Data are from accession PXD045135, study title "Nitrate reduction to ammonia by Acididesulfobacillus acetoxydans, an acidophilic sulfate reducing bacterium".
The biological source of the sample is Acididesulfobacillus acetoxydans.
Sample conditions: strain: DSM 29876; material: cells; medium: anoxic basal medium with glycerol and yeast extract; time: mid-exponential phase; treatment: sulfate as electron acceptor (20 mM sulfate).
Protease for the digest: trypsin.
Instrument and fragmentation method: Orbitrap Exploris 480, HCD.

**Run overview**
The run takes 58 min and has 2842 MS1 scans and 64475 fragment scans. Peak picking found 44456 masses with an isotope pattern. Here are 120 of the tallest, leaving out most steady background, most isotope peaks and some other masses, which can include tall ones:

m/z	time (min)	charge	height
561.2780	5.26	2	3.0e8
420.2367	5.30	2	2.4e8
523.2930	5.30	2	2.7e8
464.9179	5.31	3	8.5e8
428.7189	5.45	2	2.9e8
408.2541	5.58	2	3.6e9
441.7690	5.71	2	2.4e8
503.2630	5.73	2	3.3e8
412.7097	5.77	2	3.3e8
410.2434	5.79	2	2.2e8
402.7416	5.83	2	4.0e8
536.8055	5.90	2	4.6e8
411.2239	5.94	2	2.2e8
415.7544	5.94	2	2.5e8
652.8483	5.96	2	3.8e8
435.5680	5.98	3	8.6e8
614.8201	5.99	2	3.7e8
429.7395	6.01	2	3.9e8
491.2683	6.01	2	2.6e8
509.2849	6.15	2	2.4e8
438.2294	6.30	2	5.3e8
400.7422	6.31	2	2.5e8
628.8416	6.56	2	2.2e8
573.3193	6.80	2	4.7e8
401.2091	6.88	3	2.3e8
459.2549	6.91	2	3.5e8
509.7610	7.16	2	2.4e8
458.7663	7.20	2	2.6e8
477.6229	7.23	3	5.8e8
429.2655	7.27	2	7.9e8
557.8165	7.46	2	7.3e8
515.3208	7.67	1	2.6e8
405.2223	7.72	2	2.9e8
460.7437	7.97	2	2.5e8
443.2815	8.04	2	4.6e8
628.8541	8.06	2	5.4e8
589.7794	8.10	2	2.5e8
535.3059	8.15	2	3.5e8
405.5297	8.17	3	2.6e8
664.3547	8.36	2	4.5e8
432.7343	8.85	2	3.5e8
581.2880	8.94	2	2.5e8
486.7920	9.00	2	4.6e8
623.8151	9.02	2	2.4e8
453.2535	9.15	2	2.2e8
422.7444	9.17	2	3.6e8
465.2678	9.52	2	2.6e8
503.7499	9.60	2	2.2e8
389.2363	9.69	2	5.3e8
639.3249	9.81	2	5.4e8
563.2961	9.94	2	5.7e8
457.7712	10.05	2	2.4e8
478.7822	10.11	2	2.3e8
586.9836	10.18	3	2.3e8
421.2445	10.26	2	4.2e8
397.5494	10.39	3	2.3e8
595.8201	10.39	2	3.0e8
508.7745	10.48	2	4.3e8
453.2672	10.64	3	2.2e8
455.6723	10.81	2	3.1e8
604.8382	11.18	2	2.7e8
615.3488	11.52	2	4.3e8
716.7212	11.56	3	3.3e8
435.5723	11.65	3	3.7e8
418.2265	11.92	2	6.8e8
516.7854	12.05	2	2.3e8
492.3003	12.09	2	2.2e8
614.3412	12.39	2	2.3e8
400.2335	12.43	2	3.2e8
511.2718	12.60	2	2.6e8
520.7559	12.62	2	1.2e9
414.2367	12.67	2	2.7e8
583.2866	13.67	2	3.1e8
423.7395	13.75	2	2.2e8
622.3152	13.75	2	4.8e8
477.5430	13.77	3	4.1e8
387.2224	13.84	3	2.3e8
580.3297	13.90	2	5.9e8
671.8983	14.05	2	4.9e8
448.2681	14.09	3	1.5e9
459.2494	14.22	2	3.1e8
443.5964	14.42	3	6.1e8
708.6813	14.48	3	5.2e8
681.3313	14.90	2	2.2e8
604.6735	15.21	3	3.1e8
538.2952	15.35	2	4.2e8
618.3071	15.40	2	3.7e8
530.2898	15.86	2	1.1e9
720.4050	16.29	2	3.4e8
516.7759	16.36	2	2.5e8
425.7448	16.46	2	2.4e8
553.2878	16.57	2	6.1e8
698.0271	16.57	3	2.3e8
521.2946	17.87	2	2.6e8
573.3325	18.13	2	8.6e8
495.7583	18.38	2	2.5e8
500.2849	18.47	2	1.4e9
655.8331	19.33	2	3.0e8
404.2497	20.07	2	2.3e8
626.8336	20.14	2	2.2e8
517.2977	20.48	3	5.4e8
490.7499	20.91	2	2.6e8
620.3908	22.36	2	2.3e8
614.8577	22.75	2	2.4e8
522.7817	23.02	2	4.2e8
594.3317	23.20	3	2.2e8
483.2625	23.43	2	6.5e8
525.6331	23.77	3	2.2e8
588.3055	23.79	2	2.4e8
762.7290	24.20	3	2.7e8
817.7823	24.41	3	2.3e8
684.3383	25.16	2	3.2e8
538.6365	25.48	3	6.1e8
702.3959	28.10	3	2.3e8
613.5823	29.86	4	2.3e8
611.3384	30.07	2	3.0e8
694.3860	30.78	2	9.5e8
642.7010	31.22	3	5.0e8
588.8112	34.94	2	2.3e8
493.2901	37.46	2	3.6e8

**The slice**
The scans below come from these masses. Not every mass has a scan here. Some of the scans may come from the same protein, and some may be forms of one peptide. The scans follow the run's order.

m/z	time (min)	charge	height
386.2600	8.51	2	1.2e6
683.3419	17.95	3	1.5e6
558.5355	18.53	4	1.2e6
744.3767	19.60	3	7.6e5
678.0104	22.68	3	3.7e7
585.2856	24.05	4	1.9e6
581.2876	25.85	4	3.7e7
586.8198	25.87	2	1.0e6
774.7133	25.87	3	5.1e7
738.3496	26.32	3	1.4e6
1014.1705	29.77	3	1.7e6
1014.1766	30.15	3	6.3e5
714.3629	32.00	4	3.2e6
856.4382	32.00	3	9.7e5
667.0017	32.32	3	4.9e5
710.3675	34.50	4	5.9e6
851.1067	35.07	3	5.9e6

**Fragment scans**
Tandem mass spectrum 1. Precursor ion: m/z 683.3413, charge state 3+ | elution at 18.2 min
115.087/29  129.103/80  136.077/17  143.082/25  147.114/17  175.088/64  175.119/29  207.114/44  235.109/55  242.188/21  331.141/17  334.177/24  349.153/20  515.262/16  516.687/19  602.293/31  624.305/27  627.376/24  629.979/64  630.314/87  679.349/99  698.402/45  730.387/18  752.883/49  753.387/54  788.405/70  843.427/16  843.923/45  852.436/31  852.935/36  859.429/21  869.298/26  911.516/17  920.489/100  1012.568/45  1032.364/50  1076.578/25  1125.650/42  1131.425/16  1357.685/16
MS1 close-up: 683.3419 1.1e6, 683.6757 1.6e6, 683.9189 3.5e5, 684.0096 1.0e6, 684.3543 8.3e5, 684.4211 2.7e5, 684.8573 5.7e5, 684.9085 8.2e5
Ions assigned:
175.119  y(1) +R
515.262  y(4) +PQD
602.293  y(5) +S
730.387  y(6) +K
859.429  y(7) +E
1357.685  y(11)
679.349  y(11)^2
752.883  y(12)^2 +F
788.405  y(13)^2 +A
852.436  y(14)^2 +Q
143.082  b(2) +AA
843.427  y(14)-H2O^2
843.923  y(14)-NH3^2
115.087  a(2)
753.387  y(12)^2 13C
852.935  y(14)^2 13C
Proposed sequence: AAW[Oxidation]QAFPSWKEKSPQDR
Match probability: 0.90
Protein: Aldehyde dehydrogenase B (DEACI_0771, A0A8S0WW96)

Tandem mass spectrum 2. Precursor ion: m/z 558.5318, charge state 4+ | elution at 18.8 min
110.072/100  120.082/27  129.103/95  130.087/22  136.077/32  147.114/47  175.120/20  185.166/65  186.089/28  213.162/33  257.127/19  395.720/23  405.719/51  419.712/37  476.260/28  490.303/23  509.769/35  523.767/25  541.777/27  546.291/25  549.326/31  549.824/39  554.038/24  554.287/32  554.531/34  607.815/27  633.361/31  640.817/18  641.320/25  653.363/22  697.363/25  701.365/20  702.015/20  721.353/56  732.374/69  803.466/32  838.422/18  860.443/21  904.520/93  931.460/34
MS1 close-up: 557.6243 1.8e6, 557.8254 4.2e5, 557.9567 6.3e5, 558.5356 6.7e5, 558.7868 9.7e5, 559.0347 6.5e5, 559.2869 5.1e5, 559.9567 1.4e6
Ions assigned:
147.114  y(1) +K
490.303  y(4) +SQK
653.363  y(5) +Y
395.720  y(6)^2 +H
509.769  y(8)^2 +LD
640.817  y(10)^2 +MM
697.363  y(11)^2 +L
701.365  b(7)
838.422  b(8) +H
419.712  b(8)^2
476.260  b(9)^2 +L
541.777  b(10)^2 +M
721.353  b(13)^2 +MLD
129.103  y(1)-H2O
130.087  y(1)-NH3
554.038  parent-H2O^4
554.287  parent-NH3^4
110.072  Imm-H
136.077  Imm-Y
641.320  y(10)^2 13C
Proposed sequence: SGIGRETHLMMLDHYSQKK
Match probability: 0.90
Protein: Aldehyde dehydrogenase B (DEACI_0771, A0A8S0WW96)

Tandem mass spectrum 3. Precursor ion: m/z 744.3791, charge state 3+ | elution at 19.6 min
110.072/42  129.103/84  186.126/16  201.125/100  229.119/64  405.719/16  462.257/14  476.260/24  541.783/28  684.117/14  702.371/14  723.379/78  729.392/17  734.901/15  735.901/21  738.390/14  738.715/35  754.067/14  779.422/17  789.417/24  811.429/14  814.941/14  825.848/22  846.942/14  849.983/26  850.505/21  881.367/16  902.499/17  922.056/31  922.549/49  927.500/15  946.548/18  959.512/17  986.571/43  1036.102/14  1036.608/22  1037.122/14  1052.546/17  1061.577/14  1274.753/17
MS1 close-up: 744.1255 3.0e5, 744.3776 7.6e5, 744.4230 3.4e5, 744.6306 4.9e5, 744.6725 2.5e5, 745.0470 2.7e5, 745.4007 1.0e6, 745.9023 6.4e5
Ions assigned:
476.260  b(9)^2
541.783  b(10)^2 +M
129.103  y(1)-H2O
110.072  Imm-H
Proposed sequence: SGIGRETHLMMLDHYSQKK
Match probability: 0.60
Protein: Aldehyde dehydrogenase B (DEACI_0771, A0A8S0WW96), if the peptide is right

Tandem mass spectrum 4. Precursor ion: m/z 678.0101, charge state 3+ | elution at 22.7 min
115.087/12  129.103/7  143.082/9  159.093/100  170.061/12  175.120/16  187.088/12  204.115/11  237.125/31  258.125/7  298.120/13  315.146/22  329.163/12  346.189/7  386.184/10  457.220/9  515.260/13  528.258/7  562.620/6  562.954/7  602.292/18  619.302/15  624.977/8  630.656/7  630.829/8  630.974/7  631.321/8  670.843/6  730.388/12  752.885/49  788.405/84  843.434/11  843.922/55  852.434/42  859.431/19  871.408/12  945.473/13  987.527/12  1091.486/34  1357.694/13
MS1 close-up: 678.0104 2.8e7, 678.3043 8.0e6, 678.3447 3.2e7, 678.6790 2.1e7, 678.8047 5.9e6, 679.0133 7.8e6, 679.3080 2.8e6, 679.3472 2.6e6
Against scan 1, this peptide measures about 15.99 Da lighter. Shared peaks include scan 1's y(4), y(5), y(6), y(7), y(11), y(12)^2, y(13)^2 and y(14)^2.
Ions assigned:
175.120  y(1) +R
515.260  y(4) +PQD
602.292  y(5) +S
730.388  y(6) +K
859.431  y(7) +E
987.527  y(8) +K
630.829  y(10)^2 +SW
1357.694  y(11) +P
752.885  y(12)^2 +F
788.405  y(13)^2 +A
852.434  y(14)^2 +Q
945.473  y(15)^2 +W
143.082  b(2) +AA
329.163  b(3) +W
457.220  b(4) +Q
528.258  b(5) +A
670.843  y(11)-NH3^2
843.434  y(14)-H2O^2
843.922  y(14)-NH3^2
115.087  a(2)
258.125  internal-AW
315.146  internal-WQ
386.184  internal-AWQ
159.093  Imm-W
Proposed sequence: AAWQAFPSWKEKSPQDR
Match probability: 0.99
Protein: Aldehyde dehydrogenase B (DEACI_0771, A0A8S0WW96)

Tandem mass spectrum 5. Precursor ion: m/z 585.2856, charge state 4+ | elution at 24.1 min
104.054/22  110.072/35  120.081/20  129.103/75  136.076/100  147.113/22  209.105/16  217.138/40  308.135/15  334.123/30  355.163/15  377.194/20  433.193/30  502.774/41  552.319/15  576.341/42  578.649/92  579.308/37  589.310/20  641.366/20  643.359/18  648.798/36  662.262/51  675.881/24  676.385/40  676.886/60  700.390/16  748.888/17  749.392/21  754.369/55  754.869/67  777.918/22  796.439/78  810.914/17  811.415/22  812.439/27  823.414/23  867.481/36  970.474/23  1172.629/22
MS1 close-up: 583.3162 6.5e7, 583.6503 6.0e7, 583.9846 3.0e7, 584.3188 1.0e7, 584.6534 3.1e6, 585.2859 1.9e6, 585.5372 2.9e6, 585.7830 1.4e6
Ions assigned:
147.113  y(1) +K
552.319  y(5)
796.439  y(7) +PF
867.481  y(8) +A
502.774  y(9)^2 +H
1172.629  y(11) +PA
643.359  y(12)^2 +L
700.390  y(13)^2 +N
334.123  b(2) +M[Oxidation]W
433.193  b(3) +V
662.262  b(5) +ND
129.103  y(1)-H2O
748.888  y(14)-NH3^2
377.194  internal-PAHA
104.054  Imm-M
110.072  Imm-H
120.081  Imm-F
136.076  Imm-Y
749.392  y(14)-NH3^2 13C
Proposed sequence: M[Oxidation]WVNDYNNLPAHAPFGGYKK
Match probability: 0.99
Protein: Aldehyde dehydrogenase B (DEACI_0771, A0A8S0WW96)

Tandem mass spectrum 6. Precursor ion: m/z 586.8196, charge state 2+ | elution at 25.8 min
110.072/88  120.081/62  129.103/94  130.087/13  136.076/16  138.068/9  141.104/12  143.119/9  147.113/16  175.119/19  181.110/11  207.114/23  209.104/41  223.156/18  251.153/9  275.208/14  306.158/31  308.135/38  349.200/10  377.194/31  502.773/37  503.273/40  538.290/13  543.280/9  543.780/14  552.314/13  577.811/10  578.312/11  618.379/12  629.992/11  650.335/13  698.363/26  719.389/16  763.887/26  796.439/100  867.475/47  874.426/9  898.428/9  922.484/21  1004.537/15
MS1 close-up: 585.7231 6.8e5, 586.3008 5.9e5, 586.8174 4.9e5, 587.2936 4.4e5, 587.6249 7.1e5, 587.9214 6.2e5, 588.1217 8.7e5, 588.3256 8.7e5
Against scan 5, the neutral mass is about 1165.49 Da lighter. Recurring here: that scan's y(1), y(5), y(7), y(8) and y(9)^2.
Ions assigned:
147.113  y(1) +K
275.208  y(2) +K
552.314  y(5) +GGY
796.439  y(7) +PF
867.475  y(8) +A
1004.537  y(9) +H
502.773  y(9)^2
538.290  y(10)^2 +A
306.158  b(3) +PAH
377.194  b(4) +A
898.428  b(9)
129.103  y(1)-H2O
130.087  y(1)-NH3
141.104  a(2)
349.200  a(4)
577.811  parent-H2O^2
181.110  internal-AH-CO
209.104  internal-AH
650.335  internal-PFGGYK
110.072  Imm-H
120.081  Imm-F
136.076  Imm-Y
503.273  y(9)^2 13C
578.312  parent-H2O^2 13C
Proposed sequence: PAHAPFGGYKK
Match probability: 0.99
Protein: Aldehyde dehydrogenase B (DEACI_0771, A0A8S0WW96)

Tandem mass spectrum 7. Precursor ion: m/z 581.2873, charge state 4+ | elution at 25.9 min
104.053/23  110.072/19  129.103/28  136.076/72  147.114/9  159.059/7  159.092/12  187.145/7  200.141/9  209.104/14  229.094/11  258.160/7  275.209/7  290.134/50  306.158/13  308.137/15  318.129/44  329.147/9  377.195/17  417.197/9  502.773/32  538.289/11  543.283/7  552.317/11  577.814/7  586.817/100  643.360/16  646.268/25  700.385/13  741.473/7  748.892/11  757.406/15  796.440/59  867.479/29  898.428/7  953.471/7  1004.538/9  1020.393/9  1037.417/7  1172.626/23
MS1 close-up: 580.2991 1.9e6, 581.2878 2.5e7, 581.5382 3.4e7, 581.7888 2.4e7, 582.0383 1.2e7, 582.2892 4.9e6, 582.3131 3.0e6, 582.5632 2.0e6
Compared with scan 5, this peptide measures about 15.99 Da lighter. Recurring here: scan 5's y(1), y(5), y(7), y(8), y(9)^2, y(11), y(12)^2 and y(13)^2. Shifted by that mass: scan 5's b(2) to 318.129, b(3) to 417.197, b(5) to 646.268.
Ions assigned:
147.114  y(1) +K
275.209  y(2) +K
552.317  y(5) +GGY
796.440  y(7) +PF
867.479  y(8) +A
1004.538  y(9) +H
502.773  y(9)^2
538.289  y(10)^2 +A
1172.626  y(11) +P
586.817  y(11)^2
643.360  y(12)^2 +L
700.385  y(13)^2 +N
757.406  y(14)^2 +N
953.471  y(17)^2 +NDY
318.129  b(2) +MW
417.197  b(3) +V
646.268  b(5) +ND
1037.417  b(8) +YNN
129.103  y(1)-H2O
748.892  y(14)-NH3^2
1020.393  b(8)-NH3
290.134  a(2)
209.104  internal-AH
229.094  internal-NN
306.158  internal-PAH
329.147  internal-VND
377.195  internal-PAHA
104.053  Imm-M
110.072  Imm-H
136.076  Imm-Y
159.092  Imm-W
Proposed sequence: MWVNDYNNLPAHAPFGGYKK
Match probability: 0.99
Protein: Aldehyde dehydrogenase B (DEACI_0771, A0A8S0WW96)

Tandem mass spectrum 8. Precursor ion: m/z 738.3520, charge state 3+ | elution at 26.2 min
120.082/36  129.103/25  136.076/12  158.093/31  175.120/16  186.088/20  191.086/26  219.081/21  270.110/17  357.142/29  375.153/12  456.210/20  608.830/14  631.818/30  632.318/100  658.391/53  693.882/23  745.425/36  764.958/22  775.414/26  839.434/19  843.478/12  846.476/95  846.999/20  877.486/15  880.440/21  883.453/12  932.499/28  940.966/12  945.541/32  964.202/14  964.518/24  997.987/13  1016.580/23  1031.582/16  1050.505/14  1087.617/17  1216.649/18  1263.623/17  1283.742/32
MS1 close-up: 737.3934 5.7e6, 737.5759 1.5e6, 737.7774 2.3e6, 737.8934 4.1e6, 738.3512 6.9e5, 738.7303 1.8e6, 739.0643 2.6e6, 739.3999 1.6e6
Ions assigned:
175.120  y(1) +R
932.499  y(7)
1216.649  y(11)
608.830  y(11)^2
693.882  y(13)^2 +GL
775.414  y(14)^2 +Y
883.453  y(16)^2 +SE
940.966  y(17)^2 +D
997.987  y(18)^2 +N
219.081  b(2) +M[Oxidation]A
158.093  y(1)-NH3
191.086  a(2)
186.088  internal-GGA
136.076  Imm-Y
Proposed sequence: M[Oxidation]ANDSEYGLGGAVWTKDINR
Match probability: 0.90
Protein: Aldehyde dehydrogenase B (DEACI_0771, A0A8S0WW96)

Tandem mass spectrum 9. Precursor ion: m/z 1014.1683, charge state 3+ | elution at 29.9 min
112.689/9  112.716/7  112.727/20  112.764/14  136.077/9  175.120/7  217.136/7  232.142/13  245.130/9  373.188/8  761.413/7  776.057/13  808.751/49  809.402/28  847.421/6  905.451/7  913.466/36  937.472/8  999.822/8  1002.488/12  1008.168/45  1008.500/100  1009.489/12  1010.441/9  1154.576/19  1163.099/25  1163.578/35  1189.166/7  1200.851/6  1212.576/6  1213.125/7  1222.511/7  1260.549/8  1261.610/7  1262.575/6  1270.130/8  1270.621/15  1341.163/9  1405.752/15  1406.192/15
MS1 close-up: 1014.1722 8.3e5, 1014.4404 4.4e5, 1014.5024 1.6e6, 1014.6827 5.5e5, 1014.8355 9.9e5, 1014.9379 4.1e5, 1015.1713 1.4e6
Ions assigned:
175.120  y(1) +R
232.142  y(2) +G
913.466  y(15)^2
1270.130  y(22)^2
937.472  y(25)^3 +TGI
1154.576  y(20)-NH3^2
1261.610  y(22)-NH3^2
1008.168  parent-H2O^3
1008.500  parent-NH3^3
136.077  Imm-Y
1270.621  y(22)^2 13C
Proposed sequence: ETTGIDVPLSSDHFRYFASAVRTEEGR
Match probability: 0.60
Protein: Aldehyde dehydrogenase B (DEACI_0771, A0A8S0WW96), if the peptide is right

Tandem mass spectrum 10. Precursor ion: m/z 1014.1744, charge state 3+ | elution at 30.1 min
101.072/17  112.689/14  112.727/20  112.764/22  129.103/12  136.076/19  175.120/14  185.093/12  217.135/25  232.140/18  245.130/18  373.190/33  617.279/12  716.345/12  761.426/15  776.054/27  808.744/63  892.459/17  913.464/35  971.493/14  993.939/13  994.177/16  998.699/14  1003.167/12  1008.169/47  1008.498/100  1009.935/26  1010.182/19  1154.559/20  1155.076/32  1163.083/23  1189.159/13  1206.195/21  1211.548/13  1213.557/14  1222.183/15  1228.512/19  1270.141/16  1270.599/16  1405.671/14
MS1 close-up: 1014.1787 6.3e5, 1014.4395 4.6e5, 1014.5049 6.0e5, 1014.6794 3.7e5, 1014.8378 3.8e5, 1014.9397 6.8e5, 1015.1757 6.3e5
Ions assigned:
175.120  y(1) +R
232.140  y(2) +G
913.464  y(15)^2
1163.083  y(20)^2
1270.141  y(22)^2 +DV
1405.671  y(25)^2 +TGI
617.279  b(6)
716.345  b(7) +V
1154.559  y(20)-NH3^2
1008.169  parent-H2O^3
1008.498  parent-NH3^3
136.076  Imm-Y
Proposed sequence: ETTGIDVPLSSDHFRYFASAVRTEEGR
Match probability: 0.90
Protein: Aldehyde dehydrogenase B (DEACI_0771, A0A8S0WW96)

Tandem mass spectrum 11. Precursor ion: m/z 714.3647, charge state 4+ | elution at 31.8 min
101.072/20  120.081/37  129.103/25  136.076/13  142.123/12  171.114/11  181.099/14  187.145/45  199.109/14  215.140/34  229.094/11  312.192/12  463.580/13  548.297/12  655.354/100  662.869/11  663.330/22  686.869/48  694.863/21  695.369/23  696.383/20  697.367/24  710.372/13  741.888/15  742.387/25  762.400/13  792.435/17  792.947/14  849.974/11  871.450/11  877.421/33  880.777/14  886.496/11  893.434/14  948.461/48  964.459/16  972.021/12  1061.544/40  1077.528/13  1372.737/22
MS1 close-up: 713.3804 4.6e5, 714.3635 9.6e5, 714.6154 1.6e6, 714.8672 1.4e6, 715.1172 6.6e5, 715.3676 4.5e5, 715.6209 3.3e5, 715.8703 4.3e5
Ions assigned:
548.297  y(4)
663.330  y(5) +D
762.400  y(6) +V
877.421  y(7) +D
948.461  y(8) +A
1061.544  y(9) +L
1372.737  y(12) +PTI
686.869  y(12)^2
880.777  y(23)^3
215.140  b(2) +LT
741.888  y(13)-H2O^2
742.387  y(13)-NH3^2
187.145  a(2)
171.114  internal-GL
181.099  internal-PT-H2O
199.109  internal-PT
229.094  internal-NN
312.192  internal-PTI
101.072  Imm-Q
120.081  Imm-F
Proposed sequence: LTNNGLDKGFFM[Oxidation]QPTILADVDNKMR
Match probability: 0.90
Protein: Aldehyde dehydrogenase B (DEACI_0771, A0A8S0WW96)

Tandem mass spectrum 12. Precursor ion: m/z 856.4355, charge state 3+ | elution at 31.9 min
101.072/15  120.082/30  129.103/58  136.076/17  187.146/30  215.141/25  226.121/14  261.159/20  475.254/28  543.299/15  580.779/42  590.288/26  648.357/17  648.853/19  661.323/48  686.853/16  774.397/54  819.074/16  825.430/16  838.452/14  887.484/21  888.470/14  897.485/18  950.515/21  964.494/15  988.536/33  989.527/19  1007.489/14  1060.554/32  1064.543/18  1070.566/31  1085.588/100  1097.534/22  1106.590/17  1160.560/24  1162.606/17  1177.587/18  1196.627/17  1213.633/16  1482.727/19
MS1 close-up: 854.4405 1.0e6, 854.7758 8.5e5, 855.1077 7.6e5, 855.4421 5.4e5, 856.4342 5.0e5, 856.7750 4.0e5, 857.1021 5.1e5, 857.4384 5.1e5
Against scan 11, this peptide measures about 287.15 Da lighter. Recurring here: scan 11's b(2). Shifted by that mass: scan 11's y(4) to 261.159 (y(2) here), y(6) to 475.254 (y(4) here), y(7) to 590.288 (y(5) here), y(8) to 661.323 (y(6) here), y(9) to 774.397 (y(7) here).
Ions assigned:
261.159  y(2) +NK
475.254  y(4) +VD
590.288  y(5) +D
661.323  y(6) +A
774.397  y(7) +L
887.484  y(8) +I
988.536  y(9) +T
1085.588  y(10) +P
543.299  y(10)^2
1213.633  y(11) +Q
215.141  b(2) +LT
1060.554  b(10)
1482.727  b(13) +FM[Oxidation]Q
989.527  b(18)^2
129.103  y(1)-H2O
1196.627  y(11)-NH3
838.452  b(8)-H2O
187.146  a(2)
226.121  internal-QP
101.072  Imm-Q
120.082  Imm-F
Proposed sequence: LTNNGLDKGFFM[Oxidation]QPTILADVDNK
Match probability: 0.99
Protein: Aldehyde dehydrogenase B (DEACI_0771, A0A8S0WW96)

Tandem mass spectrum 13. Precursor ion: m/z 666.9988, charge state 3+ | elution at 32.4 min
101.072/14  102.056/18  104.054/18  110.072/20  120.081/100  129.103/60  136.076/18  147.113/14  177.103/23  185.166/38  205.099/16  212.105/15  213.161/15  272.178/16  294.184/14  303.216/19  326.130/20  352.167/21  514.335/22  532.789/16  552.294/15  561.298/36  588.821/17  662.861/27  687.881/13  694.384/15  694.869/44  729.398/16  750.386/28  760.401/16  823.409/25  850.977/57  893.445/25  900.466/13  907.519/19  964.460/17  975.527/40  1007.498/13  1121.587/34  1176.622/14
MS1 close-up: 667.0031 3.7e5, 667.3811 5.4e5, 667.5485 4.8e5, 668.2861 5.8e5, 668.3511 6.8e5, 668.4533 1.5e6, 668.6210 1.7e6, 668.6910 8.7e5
Ions assigned:
964.460  y(8)
694.869  y(12)^2
205.099  b(2) +GF
352.167  b(3) +F
662.861  y(12)-CH4SO^2
750.386  y(13)-NH3^2
177.103  a(2)
101.072  Imm-Q
104.054  Imm-M
120.081  Imm-F
Proposed sequence: GFFMQPTILADVDNKM[Oxidation]R
Match probability: 0.90
Protein: Aldehyde dehydrogenase B (DEACI_0771, A0A8S0WW96)

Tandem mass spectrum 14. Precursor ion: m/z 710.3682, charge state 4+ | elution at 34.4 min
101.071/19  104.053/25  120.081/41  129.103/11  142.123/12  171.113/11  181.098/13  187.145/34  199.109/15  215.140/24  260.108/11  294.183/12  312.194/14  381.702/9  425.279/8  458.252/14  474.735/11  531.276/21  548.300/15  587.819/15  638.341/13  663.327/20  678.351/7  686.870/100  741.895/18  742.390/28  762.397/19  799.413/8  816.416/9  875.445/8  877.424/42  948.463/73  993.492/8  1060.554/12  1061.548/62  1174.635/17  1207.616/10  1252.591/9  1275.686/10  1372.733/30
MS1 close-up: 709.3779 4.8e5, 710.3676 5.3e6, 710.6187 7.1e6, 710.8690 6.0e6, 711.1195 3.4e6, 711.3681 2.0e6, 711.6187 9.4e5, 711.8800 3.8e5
Relative to scan 11, the neutral mass is about 15.99 Da lighter. The peaks in common include that scan's y(4), y(5), y(6), y(7), y(8), y(9), y(12) and y(12)^2. Shifted by that mass, divided by the ion's charge: that scan's y(23)^3 to 875.445.
Ions assigned:
548.300  y(4)
663.327  y(5) +D
762.397  y(6) +V
381.702  y(6)^2
877.424  y(7) +D
948.463  y(8) +A
474.735  y(8)^2
1061.548  y(9) +L
531.276  y(9)^2
1174.635  y(10) +I
587.819  y(10)^2
1275.686  y(11) +T
638.341  y(11)^2
1372.733  y(12) +P
686.870  y(12)^2
458.252  y(12)^3
816.416  y(14)^2 +MQ
799.413  y(21)^3
875.445  y(23)^3 +NN
215.140  b(2) +LT
1060.554  b(10)
1207.616  b(11) +F
678.351  y(12)-NH3^2
741.895  y(13)-H2O^2
742.390  y(13)-NH3^2
187.145  a(2)
171.113  internal-GL
181.098  internal-PT-H2O
199.109  internal-PT
260.108  internal-MQ
294.183  internal-PTI-H2O
312.194  internal-PTI
425.279  internal-PTIL
101.071  Imm-Q
104.053  Imm-M
120.081  Imm-F
Proposed sequence: LTNNGLDKGFFMQPTILADVDNKMR
Match probability: 0.99
Protein: Aldehyde dehydrogenase B (DEACI_0771, A0A8S0WW96)

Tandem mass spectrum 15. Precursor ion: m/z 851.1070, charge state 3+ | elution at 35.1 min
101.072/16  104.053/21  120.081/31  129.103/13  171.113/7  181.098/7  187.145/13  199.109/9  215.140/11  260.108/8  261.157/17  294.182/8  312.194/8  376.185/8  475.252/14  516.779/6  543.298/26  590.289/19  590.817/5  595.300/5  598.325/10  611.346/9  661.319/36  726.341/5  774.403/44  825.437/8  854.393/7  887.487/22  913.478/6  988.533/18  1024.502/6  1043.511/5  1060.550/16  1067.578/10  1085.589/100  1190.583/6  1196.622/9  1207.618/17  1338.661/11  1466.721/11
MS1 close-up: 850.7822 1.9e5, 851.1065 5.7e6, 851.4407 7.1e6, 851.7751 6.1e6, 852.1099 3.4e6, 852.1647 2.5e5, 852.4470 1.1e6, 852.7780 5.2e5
Relative to scan 12, the neutral mass is about 15.99 Da lighter. The peaks in common include that scan's y(2), y(4), y(6), y(7), y(8), y(9), y(10) and y(10)^2. Shifted by that mass: scan 12's b(13) to 1466.721.
Ions assigned:
261.157  y(2) +NK
376.185  y(3) +D
475.252  y(4) +V
661.319  y(6) +AD
774.403  y(7) +L
887.487  y(8) +I
988.533  y(9) +T
1085.589  y(10) +P
543.298  y(10)^2
215.140  b(2) +LT
913.478  b(9)
1060.550  b(10) +F
1207.618  b(11) +F
1338.661  b(12) +M
1466.721  b(13) +Q
129.103  y(1)-H2O
1067.578  y(10)-H2O
1196.622  y(11)-NH3
598.325  y(11)-H2O^2
1190.583  b(11)-NH3
187.145  a(2)
171.113  internal-GL
181.098  internal-PT-H2O
199.109  internal-PT
260.108  internal-MQ
294.182  internal-PTI-H2O
312.194  internal-PTI
611.346  internal-PTILAD
101.072  Imm-Q
104.053  Imm-M
120.081  Imm-F
Proposed sequence: LTNNGLDKGFFMQPTILADVDNK
Match probability: 0.99
Protein: Aldehyde dehydrogenase B (DEACI_0771, A0A8S0WW96)

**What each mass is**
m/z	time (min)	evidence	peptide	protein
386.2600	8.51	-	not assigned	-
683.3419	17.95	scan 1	AAW[Oxidation]QAFPSWKEKSPQDR	Aldehyde dehydrogenase B (A0A8S0WW96)
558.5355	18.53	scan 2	SGIGRETHLMMLDHYSQKK	Aldehyde dehydrogenase B (A0A8S0WW96)
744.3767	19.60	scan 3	SGIGRETHLMMLDHYSQKK (uncertain)	Aldehyde dehydrogenase B (A0A8S0WW96), if the peptide is right
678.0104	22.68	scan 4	AAWQAFPSWKEKSPQDR	Aldehyde dehydrogenase B (A0A8S0WW96)
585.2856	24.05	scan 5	M[Oxidation]WVNDYNNLPAHAPFGGYKK	Aldehyde dehydrogenase B (A0A8S0WW96)
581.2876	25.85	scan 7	MWVNDYNNLPAHAPFGGYKK	Aldehyde dehydrogenase B (A0A8S0WW96)
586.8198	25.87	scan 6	PAHAPFGGYKK	Aldehyde dehydrogenase B (A0A8S0WW96)
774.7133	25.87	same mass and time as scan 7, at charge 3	MWVNDYNNLPAHAPFGGYKK	Aldehyde dehydrogenase B (A0A8S0WW96)
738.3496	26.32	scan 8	M[Oxidation]ANDSEYGLGGAVWTKDINR	Aldehyde dehydrogenase B (A0A8S0WW96)
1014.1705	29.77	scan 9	ETTGIDVPLSSDHFRYFASAVRTEEGR (uncertain)	Aldehyde dehydrogenase B (A0A8S0WW96), if the peptide is right
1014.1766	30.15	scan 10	ETTGIDVPLSSDHFRYFASAVRTEEGR	Aldehyde dehydrogenase B (A0A8S0WW96)
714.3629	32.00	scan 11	LTNNGLDKGFFM[Oxidation]QPTILADVDNKMR	Aldehyde dehydrogenase B (A0A8S0WW96)
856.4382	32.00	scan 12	LTNNGLDKGFFM[Oxidation]QPTILADVDNK	Aldehyde dehydrogenase B (A0A8S0WW96)
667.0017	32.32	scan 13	GFFMQPTILADVDNKM[Oxidation]R	Aldehyde dehydrogenase B (A0A8S0WW96)
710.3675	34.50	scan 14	LTNNGLDKGFFMQPTILADVDNKMR	Aldehyde dehydrogenase B (A0A8S0WW96)
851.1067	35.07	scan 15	LTNNGLDKGFFMQPTILADVDNK	Aldehyde dehydrogenase B (A0A8S0WW96)

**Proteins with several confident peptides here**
- Scans 1, 2, 4, 5, 6, 7, 8, 10, 11, 12, 13, 14 and 15: 9 peptides of Aldehyde dehydrogenase B (DEACI_0771, A0A8S0WW96). These scans cover residues 54-70, 102-128, 358-382, 407-426 and 439-477 of its 491 residues. Scans 3 and 9 may belong here too.